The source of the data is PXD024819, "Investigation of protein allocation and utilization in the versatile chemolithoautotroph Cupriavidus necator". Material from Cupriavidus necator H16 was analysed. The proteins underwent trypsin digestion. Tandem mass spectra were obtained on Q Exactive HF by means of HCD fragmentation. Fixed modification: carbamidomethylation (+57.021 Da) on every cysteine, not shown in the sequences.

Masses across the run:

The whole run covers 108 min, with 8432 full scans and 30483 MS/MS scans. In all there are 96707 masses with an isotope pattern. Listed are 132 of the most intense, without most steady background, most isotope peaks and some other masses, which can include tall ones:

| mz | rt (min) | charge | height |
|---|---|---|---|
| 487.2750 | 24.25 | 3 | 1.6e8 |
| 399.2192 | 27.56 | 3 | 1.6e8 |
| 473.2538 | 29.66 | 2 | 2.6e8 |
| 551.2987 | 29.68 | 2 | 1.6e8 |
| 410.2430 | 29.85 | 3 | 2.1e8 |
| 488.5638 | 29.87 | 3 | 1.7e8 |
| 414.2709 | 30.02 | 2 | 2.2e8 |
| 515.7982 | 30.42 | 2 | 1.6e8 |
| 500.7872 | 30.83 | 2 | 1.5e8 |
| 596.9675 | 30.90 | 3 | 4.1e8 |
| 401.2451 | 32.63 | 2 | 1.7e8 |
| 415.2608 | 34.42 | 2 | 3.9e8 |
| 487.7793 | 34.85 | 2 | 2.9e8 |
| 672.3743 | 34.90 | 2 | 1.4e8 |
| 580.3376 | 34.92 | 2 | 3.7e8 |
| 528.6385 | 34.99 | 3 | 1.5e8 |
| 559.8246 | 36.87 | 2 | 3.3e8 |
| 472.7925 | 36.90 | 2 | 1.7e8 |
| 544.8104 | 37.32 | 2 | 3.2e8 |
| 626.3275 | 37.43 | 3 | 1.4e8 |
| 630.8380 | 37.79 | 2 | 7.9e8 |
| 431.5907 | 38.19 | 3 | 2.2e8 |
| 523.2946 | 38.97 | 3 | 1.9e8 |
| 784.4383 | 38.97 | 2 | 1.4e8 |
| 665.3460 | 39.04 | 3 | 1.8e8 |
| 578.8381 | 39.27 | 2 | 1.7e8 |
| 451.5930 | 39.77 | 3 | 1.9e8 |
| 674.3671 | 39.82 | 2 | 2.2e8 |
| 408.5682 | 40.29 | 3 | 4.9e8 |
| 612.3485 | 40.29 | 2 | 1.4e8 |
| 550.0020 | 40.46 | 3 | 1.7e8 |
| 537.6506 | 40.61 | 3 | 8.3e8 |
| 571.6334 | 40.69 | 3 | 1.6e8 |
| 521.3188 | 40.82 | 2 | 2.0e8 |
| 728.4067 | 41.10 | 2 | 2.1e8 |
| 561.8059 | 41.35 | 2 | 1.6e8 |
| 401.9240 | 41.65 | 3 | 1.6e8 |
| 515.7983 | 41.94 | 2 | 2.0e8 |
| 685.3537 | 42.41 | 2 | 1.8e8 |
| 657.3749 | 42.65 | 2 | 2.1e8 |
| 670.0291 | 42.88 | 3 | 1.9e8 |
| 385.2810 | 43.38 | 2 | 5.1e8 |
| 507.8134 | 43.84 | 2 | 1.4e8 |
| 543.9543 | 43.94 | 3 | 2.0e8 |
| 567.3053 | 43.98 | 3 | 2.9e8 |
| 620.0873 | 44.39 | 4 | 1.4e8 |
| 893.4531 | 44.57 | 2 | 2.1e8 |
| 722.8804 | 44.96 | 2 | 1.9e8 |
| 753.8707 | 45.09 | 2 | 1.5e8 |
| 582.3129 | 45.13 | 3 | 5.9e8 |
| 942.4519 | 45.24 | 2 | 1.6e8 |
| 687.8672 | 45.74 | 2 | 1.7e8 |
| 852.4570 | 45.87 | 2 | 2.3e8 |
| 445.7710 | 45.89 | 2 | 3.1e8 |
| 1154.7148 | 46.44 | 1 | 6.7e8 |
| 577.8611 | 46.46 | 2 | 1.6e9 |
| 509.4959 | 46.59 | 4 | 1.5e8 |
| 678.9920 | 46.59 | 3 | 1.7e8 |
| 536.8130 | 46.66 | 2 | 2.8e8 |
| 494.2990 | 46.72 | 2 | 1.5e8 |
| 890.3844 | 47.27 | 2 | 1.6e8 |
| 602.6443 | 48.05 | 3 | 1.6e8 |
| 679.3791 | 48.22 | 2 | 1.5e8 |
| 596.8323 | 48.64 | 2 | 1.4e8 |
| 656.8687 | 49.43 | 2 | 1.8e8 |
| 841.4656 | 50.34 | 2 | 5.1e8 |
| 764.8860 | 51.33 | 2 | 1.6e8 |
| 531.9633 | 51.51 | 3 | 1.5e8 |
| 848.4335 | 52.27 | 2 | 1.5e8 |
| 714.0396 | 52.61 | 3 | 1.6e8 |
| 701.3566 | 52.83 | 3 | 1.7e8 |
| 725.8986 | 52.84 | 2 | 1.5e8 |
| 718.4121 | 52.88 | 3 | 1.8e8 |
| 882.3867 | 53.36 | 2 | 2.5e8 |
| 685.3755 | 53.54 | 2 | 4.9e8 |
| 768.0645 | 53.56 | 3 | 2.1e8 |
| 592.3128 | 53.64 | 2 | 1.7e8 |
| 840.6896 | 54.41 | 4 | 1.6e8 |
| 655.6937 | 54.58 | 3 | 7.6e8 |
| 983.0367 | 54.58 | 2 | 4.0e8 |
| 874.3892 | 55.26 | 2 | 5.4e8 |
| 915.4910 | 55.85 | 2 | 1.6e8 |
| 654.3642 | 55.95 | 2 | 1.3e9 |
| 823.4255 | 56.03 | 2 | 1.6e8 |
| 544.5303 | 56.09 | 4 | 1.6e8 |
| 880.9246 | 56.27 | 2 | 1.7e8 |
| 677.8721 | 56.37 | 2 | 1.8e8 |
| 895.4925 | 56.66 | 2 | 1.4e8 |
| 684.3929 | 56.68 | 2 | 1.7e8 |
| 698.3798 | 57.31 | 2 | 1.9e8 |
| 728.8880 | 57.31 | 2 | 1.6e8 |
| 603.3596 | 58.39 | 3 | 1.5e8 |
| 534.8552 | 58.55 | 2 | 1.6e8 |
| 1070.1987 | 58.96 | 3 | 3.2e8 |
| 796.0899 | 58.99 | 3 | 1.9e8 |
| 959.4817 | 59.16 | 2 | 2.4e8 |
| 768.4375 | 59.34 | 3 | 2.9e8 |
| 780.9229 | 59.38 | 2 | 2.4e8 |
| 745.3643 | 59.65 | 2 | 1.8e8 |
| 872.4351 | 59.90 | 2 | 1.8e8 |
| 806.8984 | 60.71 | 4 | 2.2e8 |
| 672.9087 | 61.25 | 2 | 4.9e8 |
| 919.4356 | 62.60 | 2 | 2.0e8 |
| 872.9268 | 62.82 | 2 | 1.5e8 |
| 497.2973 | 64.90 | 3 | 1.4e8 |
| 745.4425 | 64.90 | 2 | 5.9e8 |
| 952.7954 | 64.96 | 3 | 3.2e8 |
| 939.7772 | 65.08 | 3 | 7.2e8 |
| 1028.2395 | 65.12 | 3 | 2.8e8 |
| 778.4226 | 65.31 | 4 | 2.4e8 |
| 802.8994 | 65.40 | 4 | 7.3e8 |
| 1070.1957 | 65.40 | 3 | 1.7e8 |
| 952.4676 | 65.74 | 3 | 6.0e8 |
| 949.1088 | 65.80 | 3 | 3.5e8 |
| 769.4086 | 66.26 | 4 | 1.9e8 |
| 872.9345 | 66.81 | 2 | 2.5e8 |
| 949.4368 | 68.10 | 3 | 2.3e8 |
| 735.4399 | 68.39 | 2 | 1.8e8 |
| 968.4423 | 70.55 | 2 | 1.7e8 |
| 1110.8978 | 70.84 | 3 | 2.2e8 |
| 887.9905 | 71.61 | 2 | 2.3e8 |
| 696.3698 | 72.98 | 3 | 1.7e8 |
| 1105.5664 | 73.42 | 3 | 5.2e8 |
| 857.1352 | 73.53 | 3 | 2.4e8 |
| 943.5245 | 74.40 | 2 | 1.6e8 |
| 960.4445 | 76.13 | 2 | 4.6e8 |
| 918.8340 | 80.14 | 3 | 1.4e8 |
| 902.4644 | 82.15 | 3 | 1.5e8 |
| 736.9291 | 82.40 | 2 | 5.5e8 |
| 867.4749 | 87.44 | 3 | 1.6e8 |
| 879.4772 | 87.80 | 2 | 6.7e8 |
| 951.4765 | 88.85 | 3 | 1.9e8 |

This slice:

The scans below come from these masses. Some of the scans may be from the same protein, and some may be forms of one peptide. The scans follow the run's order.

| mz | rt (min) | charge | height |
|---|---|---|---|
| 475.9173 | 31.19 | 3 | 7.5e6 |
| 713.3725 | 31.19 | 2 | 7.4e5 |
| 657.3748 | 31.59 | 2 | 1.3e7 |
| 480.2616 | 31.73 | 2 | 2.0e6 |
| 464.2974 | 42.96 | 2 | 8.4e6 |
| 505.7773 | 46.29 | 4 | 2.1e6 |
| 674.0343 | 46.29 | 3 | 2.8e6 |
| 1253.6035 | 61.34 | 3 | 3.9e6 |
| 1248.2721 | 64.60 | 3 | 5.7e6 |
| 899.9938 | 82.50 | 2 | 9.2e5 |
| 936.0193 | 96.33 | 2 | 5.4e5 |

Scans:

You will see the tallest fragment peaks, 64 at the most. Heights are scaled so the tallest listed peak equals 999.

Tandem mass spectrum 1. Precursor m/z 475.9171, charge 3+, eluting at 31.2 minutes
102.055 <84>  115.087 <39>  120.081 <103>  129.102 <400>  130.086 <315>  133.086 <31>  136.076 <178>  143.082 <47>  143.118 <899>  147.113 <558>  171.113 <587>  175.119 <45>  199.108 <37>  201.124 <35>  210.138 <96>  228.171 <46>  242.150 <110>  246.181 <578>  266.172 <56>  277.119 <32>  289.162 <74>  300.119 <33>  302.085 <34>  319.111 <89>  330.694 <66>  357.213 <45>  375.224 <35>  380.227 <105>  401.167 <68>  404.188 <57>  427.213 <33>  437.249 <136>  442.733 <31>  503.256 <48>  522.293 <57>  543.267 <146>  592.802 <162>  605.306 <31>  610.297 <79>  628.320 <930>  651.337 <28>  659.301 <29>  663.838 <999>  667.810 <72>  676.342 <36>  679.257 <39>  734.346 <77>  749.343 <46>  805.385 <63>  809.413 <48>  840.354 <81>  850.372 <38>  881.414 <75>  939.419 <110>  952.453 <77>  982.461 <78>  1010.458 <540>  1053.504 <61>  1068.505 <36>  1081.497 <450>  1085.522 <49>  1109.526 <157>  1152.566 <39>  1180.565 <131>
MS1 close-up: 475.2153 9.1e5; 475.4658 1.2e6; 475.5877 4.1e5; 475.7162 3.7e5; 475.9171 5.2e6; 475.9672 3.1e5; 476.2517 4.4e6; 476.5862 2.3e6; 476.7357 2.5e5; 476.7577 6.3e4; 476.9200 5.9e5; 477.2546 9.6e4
Marked peaks: y1 +K 147.113, y2 +V 246.181, y3 +E 375.224, y4 +F 522.293, y5 +E 651.337, y8 +YRD 1085.522, y8 2+ 543.267, y9 2+ +V 592.802, y10 2+ +A 628.320, y11 2+ +A 663.838, b2 +VA 171.113, b3 +A 242.150, b6 2+ +VYR 330.694, b10 1180.565, y1-H2O 129.102, y1-NH3 130.086, y2-H2O 228.171, y3-H2O 357.213, y6-NH3 749.343, y8-NH3 1068.505, a2 143.118, a10 1152.566, int. AA-CO 115.087, int. AA 143.082, int. EF 277.119, imm. E 102.055, imm. F 120.081, imm. Y 136.076
Putative peptide: VAAVYRDEFEVK
Confidence in the match: 0.99
From: Amino acid ABC transporter substrate-binding protein (E6A55_31405, A0AAF1D4M0)

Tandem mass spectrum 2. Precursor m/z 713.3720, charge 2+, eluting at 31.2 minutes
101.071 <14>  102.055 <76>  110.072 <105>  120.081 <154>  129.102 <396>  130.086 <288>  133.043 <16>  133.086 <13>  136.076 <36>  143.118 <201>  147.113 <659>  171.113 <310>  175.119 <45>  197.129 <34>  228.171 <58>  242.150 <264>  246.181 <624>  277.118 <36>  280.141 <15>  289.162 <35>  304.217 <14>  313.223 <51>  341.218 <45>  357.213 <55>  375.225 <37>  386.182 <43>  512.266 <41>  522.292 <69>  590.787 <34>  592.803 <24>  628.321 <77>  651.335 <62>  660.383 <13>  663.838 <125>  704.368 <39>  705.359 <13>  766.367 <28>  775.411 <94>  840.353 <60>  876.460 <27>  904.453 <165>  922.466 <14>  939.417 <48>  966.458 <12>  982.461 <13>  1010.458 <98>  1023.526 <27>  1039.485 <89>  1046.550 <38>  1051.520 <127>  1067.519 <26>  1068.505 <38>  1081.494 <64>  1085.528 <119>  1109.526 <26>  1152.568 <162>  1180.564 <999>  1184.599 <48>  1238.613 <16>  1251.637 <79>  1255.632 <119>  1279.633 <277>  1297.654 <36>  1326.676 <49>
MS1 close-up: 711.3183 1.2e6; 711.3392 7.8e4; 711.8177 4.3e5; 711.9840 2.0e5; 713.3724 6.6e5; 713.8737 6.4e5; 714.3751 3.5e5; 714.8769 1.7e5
Same neutral mass as scan 1, at another charge and at about the same time. Shared peaks include scan 1's y2, y3, y4, y5, y8, y9 2+, y10 2+ and y11 2+.
Marked peaks: y1 +K 147.113, y2 +V 246.181, y3 +E 375.225, y4 +F 522.292, y5 +E 651.335, y6 +D 766.367, y7 +R 922.466, y8 +Y 1085.528, y9 +V 1184.599, y9 2+ 592.803, y10 +A 1255.632, y10 2+ 628.321, y11 +A 1326.676, y11 2+ 663.838, b2 +VA 171.113, b3 +A 242.150, b4 +V 341.218, b6 +YR 660.383, b7 +D 775.411, b8 +E 904.453, b9 +F 1051.520, b10 +E 1180.564, b10 2+ 590.787, b11 +V 1279.633, y1-H2O 129.102, y1-NH3 130.086, y2-H2O 228.171, y3-H2O 357.213, y8-H2O 1067.519, y8-NH3 1068.505, y10-NH3 1238.613, a2 143.118, a4 313.223, a8 876.460, a9 1023.526, a10 1152.568, a11 1251.637, precursor-H2O 2+ 704.368, int. EF 277.118, imm. E 102.055, imm. F 120.081, imm. Y 136.076
Putative peptide: VAAVYRDEFEVK
Confidence in the match: 0.99
From: Amino acid ABC transporter substrate-binding protein (E6A55_31405, A0AAF1D4M0)

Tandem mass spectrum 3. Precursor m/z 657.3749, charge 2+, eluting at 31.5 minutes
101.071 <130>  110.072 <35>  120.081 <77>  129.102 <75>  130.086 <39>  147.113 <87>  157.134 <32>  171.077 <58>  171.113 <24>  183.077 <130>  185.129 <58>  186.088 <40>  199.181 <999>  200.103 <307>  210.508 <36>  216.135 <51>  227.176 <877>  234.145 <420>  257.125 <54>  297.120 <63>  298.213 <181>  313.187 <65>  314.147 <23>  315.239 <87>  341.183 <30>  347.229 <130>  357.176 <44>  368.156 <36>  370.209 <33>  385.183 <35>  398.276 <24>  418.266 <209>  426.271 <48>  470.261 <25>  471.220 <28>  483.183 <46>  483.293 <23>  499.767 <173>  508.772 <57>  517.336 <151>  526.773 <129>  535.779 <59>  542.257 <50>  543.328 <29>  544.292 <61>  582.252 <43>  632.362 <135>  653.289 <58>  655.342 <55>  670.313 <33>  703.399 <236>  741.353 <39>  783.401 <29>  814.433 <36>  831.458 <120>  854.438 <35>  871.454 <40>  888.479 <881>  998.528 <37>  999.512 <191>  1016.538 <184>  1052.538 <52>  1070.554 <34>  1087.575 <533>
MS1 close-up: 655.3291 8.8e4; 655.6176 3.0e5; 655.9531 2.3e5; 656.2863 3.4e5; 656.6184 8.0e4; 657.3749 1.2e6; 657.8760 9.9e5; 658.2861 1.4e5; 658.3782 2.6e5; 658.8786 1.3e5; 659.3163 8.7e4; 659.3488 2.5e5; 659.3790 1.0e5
Marked peaks: y1 +K 147.113, y2 +S 234.145, y3 +I 347.229, y4 +A 418.266, y5 +V 517.336, y6 +D 632.362, y7 +A 703.399, y8 +Q 831.458, y9 +G 888.479, y10 +Q 1016.538, y10 2+ 508.772, y11 +A 1087.575, y11 2+ 544.292, b2 +LL 227.176, b3 +A 298.213, b4 +Q 426.271, b5 +G 483.293, y1-H2O 129.102, y1-NH3 130.086, y2-H2O 216.135, y8-NH3 814.433, y9-NH3 871.454, y10-H2O 998.528, y10-NH3 999.512, y10-H2O 2+ 499.767, y11-NH3 1070.554, y11-NH3 2+ 535.779, a2 199.181, a4 398.276, int. LA-CO 157.134, int. VA 171.113, int. LA 185.129, int. QG 186.088, int. AQ 200.103, int. AQG 257.125, int. LAQ 313.187, int. QGQ 314.147, int. ADVA 357.176, int. LAQG 370.209, int. AQGQ 385.183, imm. Q 101.071
Putative peptide: LLAQGQADVAISK
Confidence in the match: 0.99
From: Amino acid ABC transporter substrate-binding protein (E6A55_31405, A0AAF1D4M0)

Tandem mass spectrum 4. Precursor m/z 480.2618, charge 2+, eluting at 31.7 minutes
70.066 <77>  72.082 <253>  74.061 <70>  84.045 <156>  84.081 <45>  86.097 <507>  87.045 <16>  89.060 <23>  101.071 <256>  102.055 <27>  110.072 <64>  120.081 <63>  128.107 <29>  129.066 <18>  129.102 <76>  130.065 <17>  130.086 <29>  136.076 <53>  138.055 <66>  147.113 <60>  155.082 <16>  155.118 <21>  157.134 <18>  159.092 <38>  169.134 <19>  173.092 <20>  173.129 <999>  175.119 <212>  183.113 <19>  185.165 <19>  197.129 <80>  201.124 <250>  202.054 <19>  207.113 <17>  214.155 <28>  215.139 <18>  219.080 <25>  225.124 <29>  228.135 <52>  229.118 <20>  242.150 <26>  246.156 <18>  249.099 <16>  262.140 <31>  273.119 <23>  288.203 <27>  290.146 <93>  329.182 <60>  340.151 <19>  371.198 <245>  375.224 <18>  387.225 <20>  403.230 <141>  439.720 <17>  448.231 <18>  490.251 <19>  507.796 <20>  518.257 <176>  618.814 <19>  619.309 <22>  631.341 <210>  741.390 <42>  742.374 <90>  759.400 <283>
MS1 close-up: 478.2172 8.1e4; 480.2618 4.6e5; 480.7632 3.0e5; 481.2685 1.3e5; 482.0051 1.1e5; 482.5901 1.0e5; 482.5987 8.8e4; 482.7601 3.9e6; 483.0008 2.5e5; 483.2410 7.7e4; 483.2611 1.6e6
Marked peaks: y1 +R 175.119, y2 +D 290.146, y3 +I 403.230, y4 +D 518.257, y5 +L 631.341, y6 +Q 759.400, b2 +TV 201.124, b3 +Q 329.182, y2-NH3 273.119, y6-H2O 741.390, y6-NH3 742.374, y6-H2O 2+ 371.198, b2-H2O 183.113, a1 74.061, a2 173.129, int. QL-CO 214.155, int. VQ 228.135, int. LD 229.118, int. QL 242.150, imm. V 72.082, imm. Q-NH3 84.045, imm. L/I 86.097, imm. Q 101.071
Putative peptide: TVQLDIDR
Confidence in the match: 0.99
From: Response regulator containing an atypical phosphorylation pocket (H16_A3132, Q0K714)

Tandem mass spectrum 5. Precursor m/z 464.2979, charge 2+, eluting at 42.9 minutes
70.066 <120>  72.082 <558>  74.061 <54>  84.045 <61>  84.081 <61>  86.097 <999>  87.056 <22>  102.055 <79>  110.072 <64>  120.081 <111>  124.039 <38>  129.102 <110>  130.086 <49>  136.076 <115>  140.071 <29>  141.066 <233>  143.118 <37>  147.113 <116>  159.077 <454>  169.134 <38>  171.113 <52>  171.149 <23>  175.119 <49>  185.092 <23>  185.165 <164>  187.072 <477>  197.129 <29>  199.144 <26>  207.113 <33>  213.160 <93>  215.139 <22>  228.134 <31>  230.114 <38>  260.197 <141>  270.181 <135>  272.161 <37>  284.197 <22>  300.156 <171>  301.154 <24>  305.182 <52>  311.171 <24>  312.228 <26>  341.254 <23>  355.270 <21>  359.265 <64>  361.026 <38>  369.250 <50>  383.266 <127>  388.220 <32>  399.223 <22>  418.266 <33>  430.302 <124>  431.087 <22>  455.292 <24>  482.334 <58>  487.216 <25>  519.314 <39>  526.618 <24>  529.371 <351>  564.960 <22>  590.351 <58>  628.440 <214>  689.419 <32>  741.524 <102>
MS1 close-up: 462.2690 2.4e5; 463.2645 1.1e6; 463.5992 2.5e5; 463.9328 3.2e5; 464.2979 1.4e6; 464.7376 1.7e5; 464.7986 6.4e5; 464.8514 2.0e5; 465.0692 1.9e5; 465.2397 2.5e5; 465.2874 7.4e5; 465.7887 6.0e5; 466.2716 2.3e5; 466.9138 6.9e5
Marked peaks: y1 +K 147.113, y2 +L 260.197, y3 +V 359.265, y4 +A 430.302, y5 +V 529.371, y6 +V 628.440, y7 +L 741.524, b2 +GE 187.072, b3 +L 300.156, b4 +V 399.223, y1-H2O 129.102, y1-NH3 130.086, y3-H2O 341.254, a2 159.077, a3 272.161, precursor-H2O 2+ 455.292, int. VA-CO 143.118, int. VA 171.113, int. VV-CO 171.149, int. LV-CO 185.165, int. VV 199.144, int. LV 213.160, int. VVA 270.181, int. AVL 284.197, int. LVV 312.228, int. VVAV 369.250, int. LVVA 383.266, imm. V 72.082, imm. E-H2O 84.045, imm. K-NH3 84.081, imm. L/I 86.097, imm. E 102.055
Putative peptide: GELVVAVLK
Confidence in the match: 0.99
From: Amino acid ABC transporter substrate-binding protein (E6A55_31405, A0AAF1D4M0)

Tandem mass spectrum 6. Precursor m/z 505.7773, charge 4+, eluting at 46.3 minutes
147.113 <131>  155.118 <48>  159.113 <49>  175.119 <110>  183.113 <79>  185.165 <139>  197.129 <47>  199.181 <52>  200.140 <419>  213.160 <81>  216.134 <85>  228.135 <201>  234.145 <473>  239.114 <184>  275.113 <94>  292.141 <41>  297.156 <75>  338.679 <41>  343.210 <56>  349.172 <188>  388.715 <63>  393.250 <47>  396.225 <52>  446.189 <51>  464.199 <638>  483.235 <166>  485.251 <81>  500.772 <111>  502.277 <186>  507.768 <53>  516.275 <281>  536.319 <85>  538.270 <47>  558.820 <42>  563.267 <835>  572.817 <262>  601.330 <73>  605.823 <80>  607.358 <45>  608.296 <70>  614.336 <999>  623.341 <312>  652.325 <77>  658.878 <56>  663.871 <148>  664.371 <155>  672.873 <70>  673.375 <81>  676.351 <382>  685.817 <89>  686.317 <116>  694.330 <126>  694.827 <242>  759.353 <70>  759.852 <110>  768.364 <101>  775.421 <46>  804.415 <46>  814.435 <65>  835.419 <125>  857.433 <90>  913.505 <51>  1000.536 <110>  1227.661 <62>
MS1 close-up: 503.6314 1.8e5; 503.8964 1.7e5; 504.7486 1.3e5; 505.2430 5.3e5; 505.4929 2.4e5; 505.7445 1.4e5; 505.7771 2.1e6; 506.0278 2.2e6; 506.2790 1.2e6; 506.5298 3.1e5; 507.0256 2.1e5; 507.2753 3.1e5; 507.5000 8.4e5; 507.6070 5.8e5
Marked peaks: y1 +K 147.113, y2 +S 234.145, y3 +D 349.172, y4 +D 464.199, y5 +V 563.267, y6 +L 676.351, y6 2+ 338.679, y7 +V 775.421, b2 +NL 228.135, b7 835.419, b9 2+ +PV 516.275, b10 2+ +L 572.817, b11 2+ +T 623.341, b12 2+ +V 672.873, y2-H2O 216.134, y4-H2O 446.189, b3-H2O 297.156, b4-H2O 396.225, b11-H2O 1227.661, b11-H2O 2+ 614.336, b12-H2O 2+ 663.871, a2 200.140, int. VL-CO 185.165, int. PV 197.129, int. VL 213.160, b12-H2O 2+ iso1 664.371, b12 2+ iso1 673.375
Putative peptide: NLSVFHHPVLTVLVDDSK
Confidence in the match: 0.99
From: Response regulator containing an atypical phosphorylation pocket (H16_A3132, Q0K714)

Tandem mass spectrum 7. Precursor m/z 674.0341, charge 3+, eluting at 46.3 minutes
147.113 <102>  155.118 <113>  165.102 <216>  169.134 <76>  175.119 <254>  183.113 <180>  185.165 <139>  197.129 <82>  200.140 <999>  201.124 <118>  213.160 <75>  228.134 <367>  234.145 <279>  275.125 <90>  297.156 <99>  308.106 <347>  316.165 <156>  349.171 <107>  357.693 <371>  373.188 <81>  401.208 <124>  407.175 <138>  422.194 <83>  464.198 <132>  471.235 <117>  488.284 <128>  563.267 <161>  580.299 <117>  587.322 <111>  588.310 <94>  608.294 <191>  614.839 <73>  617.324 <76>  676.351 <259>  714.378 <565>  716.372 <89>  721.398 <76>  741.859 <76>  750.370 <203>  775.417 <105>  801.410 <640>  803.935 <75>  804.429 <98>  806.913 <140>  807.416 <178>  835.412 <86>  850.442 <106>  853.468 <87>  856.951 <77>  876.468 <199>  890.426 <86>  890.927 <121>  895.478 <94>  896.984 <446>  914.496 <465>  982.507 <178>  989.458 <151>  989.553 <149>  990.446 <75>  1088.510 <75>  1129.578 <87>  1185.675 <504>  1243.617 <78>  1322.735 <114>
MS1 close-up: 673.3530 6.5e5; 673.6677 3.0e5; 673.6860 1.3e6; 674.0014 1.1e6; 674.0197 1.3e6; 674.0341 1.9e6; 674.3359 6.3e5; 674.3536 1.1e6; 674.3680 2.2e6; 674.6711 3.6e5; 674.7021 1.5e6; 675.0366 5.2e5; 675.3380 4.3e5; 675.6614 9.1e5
The same neutral mass as scan 6, in a different charge state and at about the same time. Recurring here: scan 6's b2, y1, y2, y3, y4, y5, y6 and y7.
Marked peaks: y1 +K 147.113, y2 +S 234.145, y3 +D 349.171, y4 +D 464.198, y5 +V 563.267, y6 +L 676.351, y7 +V 775.417, y8 +T 876.468, y9 +L 989.553, y11 +PV 1185.675, y12 +H 1322.735, y14 2+ +FH 803.935, y15 2+ +V 853.468, y16 2+ +S 896.984, b2 +NL 228.134, y13-H2O 2+ 721.398, b3-H2O 297.156, a2 200.140, int. FHH 422.194, int. SVFH 471.235, y14 2+ iso1 804.429
Putative peptide: NLSVFHHPVLTVLVDDSK
Confidence in the match: 0.99
From: Response regulator containing an atypical phosphorylation pocket (H16_A3132, Q0K714)
Probably co-isolated: FCVIGGAANFSGHLNIADR [z=3] - y1 175.119, b2 308.106, b3 407.175, y5 588.310, y8 895.478, y9 982.507, y10 1129.578, y11 1243.617

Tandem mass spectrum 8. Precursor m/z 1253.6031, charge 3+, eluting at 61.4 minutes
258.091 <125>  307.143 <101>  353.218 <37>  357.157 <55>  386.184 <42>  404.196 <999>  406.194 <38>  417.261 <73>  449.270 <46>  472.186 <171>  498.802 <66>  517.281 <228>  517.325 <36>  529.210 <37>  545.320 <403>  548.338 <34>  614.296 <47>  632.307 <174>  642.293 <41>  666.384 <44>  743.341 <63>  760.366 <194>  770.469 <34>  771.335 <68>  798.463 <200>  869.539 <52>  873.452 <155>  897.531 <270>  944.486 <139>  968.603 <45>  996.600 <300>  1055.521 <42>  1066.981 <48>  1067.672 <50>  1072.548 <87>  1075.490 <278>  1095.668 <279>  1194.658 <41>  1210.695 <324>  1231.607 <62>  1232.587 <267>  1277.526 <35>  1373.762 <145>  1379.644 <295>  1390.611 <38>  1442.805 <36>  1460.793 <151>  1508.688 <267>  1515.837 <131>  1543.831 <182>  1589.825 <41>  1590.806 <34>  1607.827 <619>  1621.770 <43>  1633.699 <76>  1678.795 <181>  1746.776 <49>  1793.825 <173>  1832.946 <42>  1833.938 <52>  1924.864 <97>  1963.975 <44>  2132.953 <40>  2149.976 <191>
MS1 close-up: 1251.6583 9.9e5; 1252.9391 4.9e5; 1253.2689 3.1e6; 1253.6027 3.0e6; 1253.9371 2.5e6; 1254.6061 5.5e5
Marked peaks: y2 +CK 307.143, y3 +P 404.196, y4 +L 517.281, y5 +D 632.307, y6 +Q 760.366, y7 +L 873.452, y8 +A 944.486, y9 +Q 1072.548, y10 +C 1232.587, y11 +F 1379.644, y12 +E 1508.688, y13 +L 1621.770, y14 +G 1678.795, y15 +D 1793.825, y16 +M 1924.864, y18 +PQ 2149.976, y18 2+ 1075.490, b3 +RFL 417.261, b4 +Q 545.320, b7 +PGV 798.463, b8 +V 897.531, b8 2+ 449.270, b9 +V 996.600, b9 2+ 498.802, b10 +V 1095.668, b10 2+ 548.338, b11 +D 1210.695, b12 +Y 1373.762, b13 +S 1460.793, b14 +M[Oxidation] 1607.827, b16 +PQ 1832.946, b17 +M 1963.975, y3-H2O 386.184, y5-H2O 614.296, y6-NH3 743.341, y9-NH3 1055.521, y18-NH3 2132.953, y18-NH3 2+ 1066.981, b14-CH4SO 1543.831, b14-H2O 1589.825, b14-NH3 1590.806, a4 517.325, a7 770.469, a8 869.539, a9 968.603, a10 1067.672, precursor-CH4SO 3+ 1231.607, int. PC 258.091, int. PGVV 353.218, int. PQM 357.157, int. PQMD 472.186, int. PQMDG 529.210, int. PQMDGL 642.293, b16 iso1 1833.938
Putative peptide: RFLQPGVVVVDYSM[Oxidation]PQMDGLEFCQALQDLPCK with an M+2 precursor
Confidence in the match: 0.99
From: Response regulator containing an atypical phosphorylation pocket (H16_A3132, Q0K714)

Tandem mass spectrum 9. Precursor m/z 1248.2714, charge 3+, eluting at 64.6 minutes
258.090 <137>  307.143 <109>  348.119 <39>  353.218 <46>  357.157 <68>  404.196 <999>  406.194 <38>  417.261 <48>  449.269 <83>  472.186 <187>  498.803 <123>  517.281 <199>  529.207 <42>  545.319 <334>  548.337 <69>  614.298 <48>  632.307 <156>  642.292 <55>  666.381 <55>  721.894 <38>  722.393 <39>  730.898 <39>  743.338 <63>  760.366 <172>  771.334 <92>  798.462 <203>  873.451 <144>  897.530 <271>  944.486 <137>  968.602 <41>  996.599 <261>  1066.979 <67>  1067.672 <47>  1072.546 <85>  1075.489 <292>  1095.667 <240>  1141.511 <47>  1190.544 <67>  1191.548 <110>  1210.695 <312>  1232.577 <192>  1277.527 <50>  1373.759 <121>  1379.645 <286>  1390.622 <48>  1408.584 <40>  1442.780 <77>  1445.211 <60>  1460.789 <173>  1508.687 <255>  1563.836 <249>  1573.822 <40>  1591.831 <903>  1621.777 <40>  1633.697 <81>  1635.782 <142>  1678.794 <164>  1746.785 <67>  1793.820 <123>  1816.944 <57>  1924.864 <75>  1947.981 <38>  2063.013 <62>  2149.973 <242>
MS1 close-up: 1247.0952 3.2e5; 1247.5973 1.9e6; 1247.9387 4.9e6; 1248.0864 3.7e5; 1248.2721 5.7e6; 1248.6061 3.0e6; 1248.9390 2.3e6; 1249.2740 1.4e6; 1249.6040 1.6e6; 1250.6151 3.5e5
Marked peaks: y2 +CK 307.143, y3 +P 404.196, y4 +L 517.281, y5 +D 632.307, y6 +Q 760.366, y7 +L 873.451, y8 +A 944.486, y9 +Q 1072.546, y10 +C 1232.577, y11 +F 1379.645, y12 +E 1508.687, y13 +L 1621.777, y14 +G 1678.794, y15 +D 1793.820, y16 +M 1924.864, y18 +PQ 2149.973, y18 2+ 1075.489, b3 +RFL 417.261, b4 +Q 545.319, b7 +PGV 798.462, b8 +V 897.530, b8 2+ 449.269, b9 +V 996.599, b9 2+ 498.803, b10 +V 1095.667, b10 2+ 548.337, b11 +D 1210.695, b12 +Y 1373.759, b13 +S 1460.789, b13 2+ 730.898, b14 +M 1591.831, b16 +PQ 1816.944, b17 +M 1947.981, b18 +D 2063.013, y5-H2O 614.298, y6-NH3 743.338, y18-NH3 2+ 1066.979, b13-H2O 1442.780, b13-H2O 2+ 721.894, b14-H2O 1573.822, a9 968.602, a10 1067.672, a14 1563.836, int. PC 258.090, int. PGVV 353.218, int. MPQ 357.157, int. PQMD 472.186, int. PQMDG 529.207, int. PQMDGL 642.292, b13-H2O 2+ iso1 722.393
Putative peptide: RFLQPGVVVVDYSMPQMDGLEFCQALQDLPCK with an M+2 precursor
Confidence in the match: 0.99
From: Response regulator containing an atypical phosphorylation pocket (H16_A3132, Q0K714)

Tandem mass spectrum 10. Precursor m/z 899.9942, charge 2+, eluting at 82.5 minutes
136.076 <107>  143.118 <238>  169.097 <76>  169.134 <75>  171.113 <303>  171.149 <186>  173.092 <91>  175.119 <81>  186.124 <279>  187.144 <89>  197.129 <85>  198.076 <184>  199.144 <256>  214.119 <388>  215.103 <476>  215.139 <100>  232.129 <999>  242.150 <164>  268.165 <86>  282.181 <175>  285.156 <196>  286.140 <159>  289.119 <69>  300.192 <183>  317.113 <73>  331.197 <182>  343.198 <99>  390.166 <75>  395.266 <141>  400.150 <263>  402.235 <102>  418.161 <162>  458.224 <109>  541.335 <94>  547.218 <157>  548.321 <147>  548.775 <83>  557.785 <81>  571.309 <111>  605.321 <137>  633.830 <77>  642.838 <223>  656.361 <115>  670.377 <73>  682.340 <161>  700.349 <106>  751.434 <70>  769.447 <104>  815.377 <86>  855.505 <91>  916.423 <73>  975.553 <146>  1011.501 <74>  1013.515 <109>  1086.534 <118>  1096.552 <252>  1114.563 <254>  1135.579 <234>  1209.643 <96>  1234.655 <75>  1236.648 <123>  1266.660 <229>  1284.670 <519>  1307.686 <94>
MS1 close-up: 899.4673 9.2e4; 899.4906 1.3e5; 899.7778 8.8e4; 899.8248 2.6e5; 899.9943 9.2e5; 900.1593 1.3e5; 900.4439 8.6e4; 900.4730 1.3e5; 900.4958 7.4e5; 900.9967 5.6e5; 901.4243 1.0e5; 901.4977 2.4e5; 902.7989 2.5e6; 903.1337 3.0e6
Marked peaks: y2 +NV 232.129, y3 +V 331.197, y4 +A 402.235, b2 +VV 199.144, b3 +T 300.192, b5 +LQ 541.335, b6 +D 656.361, b7 +L 769.447, b9 +ED 1013.515, b10 +T 1114.563, b12 +LG 1284.670, y2-H2O 214.119, y2-NH3 215.103, b3-H2O 282.181, b4-H2O 395.266, b7-H2O 751.434, b10-H2O 1096.552, b11-H2O 1209.643, b12-H2O 1266.660, a2 171.149, int. LG-CO 143.118, int. LG 171.113, int. TL-CO 187.144, int. TL-H2O 197.129, int. TL 215.139, int. LQ 242.150, int. AVN 285.156, int. TLQ 343.198, int. TLQD 458.224
Putative peptide: VVTLQDLEDTLGIAVNV
Confidence in the match: 0.99
From: Amino acid ABC transporter substrate-binding protein (E6A55_31405, A0AAF1D4M0)

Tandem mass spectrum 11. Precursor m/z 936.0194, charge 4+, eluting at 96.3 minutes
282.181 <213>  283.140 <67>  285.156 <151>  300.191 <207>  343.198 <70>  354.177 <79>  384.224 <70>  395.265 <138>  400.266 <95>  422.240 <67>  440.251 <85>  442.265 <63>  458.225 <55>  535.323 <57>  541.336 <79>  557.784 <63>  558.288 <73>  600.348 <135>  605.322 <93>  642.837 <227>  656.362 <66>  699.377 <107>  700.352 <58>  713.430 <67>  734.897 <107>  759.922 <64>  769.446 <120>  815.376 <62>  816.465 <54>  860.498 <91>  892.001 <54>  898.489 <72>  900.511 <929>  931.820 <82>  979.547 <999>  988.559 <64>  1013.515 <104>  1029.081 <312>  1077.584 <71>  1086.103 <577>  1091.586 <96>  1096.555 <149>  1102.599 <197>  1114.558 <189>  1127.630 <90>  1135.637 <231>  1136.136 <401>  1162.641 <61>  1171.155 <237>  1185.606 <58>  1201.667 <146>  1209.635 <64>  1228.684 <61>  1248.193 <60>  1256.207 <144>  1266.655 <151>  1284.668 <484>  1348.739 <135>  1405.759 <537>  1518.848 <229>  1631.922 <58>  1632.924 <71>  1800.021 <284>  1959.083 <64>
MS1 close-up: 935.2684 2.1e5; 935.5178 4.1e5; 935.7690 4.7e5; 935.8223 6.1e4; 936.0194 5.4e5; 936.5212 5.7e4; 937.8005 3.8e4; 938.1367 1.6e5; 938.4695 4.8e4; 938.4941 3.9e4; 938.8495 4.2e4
Marked peaks: y3 +RPK 400.266, y5 +AE 600.348, y6 +L 713.430, y7 +F 860.498, y8 +Q 988.559, y9 +N 1102.599, y10 +V 1201.667, y11 +F 1348.739, y12 +G 1405.759, y13 +L 1518.848, y13 2+ 759.922, y14 +L 1631.922, y14 2+ 816.465, y16 +PA 1800.021, y16 2+ 900.511, y18 2+ +SA 979.547, y19 2+ +V 1029.081, y20 2+ +N 1086.103, y21 2+ +V 1135.637, y22 2+ +A 1171.155, y24 2+ +GI 1256.207, b3 +VVT 300.191, b5 +LQ 541.336, b6 +D 656.362, b7 +L 769.446, b8 +E 898.489, b9 +D 1013.515, b10 +T 1114.558, b12 +LG 1284.668, y7-NH3 2+ 422.240, y16-NH3 2+ 892.001, y20-NH3 2+ 1077.584, y22-NH3 2+ 1162.641, b3-H2O 282.181, b4-H2O 395.265, b10-H2O 1096.555, b11-H2O 1209.635, b12-H2O 1266.655, int. AVN 285.156, int. TLQ 343.198, int. AVNV 384.224, int. VTLQ 442.265, int. TLQD 458.225, y21 2+ iso1 1136.136, y14 iso1 1632.924
Putative peptide: VVTLQDLEDTLGIAVNVSAPALLGFVNQFLAERPK with an M+3 precursor
Confidence in the match: 0.99
From: Amino acid ABC transporter substrate-binding protein (E6A55_31405, A0AAF1D4M0)

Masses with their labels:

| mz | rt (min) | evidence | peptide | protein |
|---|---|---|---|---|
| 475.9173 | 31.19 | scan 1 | VAAVYRDEFEVK | Amino acid ABC transporter substrate-binding protein (A0AAF1D4M0) |
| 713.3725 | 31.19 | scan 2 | VAAVYRDEFEVK | Amino acid ABC transporter substrate-binding protein (A0AAF1D4M0) |
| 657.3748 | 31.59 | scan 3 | LLAQGQADVAISK | Amino acid ABC transporter substrate-binding protein (A0AAF1D4M0) |
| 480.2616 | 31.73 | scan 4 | TVQLDIDR | Response regulator containing an atypical phosphorylation pocket (Q0K714) |
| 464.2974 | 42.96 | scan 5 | GELVVAVLK | Amino acid ABC transporter substrate-binding protein (A0AAF1D4M0) |
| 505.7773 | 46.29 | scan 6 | NLSVFHHPVLTVLVDDSK | Response regulator containing an atypical phosphorylation pocket (Q0K714) |
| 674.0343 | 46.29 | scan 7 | NLSVFHHPVLTVLVDDSK | Response regulator containing an atypical phosphorylation pocket (Q0K714) |
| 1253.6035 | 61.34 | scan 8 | RFLQPGVVVVDYSM[Oxidation]PQMDGLEFCQALQDLPCK with an M+2 precursor | Response regulator containing an atypical phosphorylation pocket (Q0K714) |
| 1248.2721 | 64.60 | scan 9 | RFLQPGVVVVDYSMPQMDGLEFCQALQDLPCK with an M+2 precursor | Response regulator containing an atypical phosphorylation pocket (Q0K714) |
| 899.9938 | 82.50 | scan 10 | VVTLQDLEDTLGIAVNV | Amino acid ABC transporter substrate-binding protein (A0AAF1D4M0) |
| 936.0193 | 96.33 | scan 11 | VVTLQDLEDTLGIAVNVSAPALLGFVNQFLAERPK with an M+3 precursor | Amino acid ABC transporter substrate-binding protein (A0AAF1D4M0) |

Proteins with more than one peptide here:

- Scans 1, 2, 3, 5, 10 and 11: 5 peptides of Amino acid ABC transporter substrate-binding protein (E6A55_31405, A0AAF1D4M0). These scans cover residues 92-100, 148-160, 250-261 and 276-310 of its 323 residues.
- Scans 4, 6, 7, 8 and 9: 3 peptides of Response regulator containing an atypical phosphorylation pocket (H16_A3132, Q0K714). These scans cover residues 9-26, 84-91 and 101-132 of its 348 residues.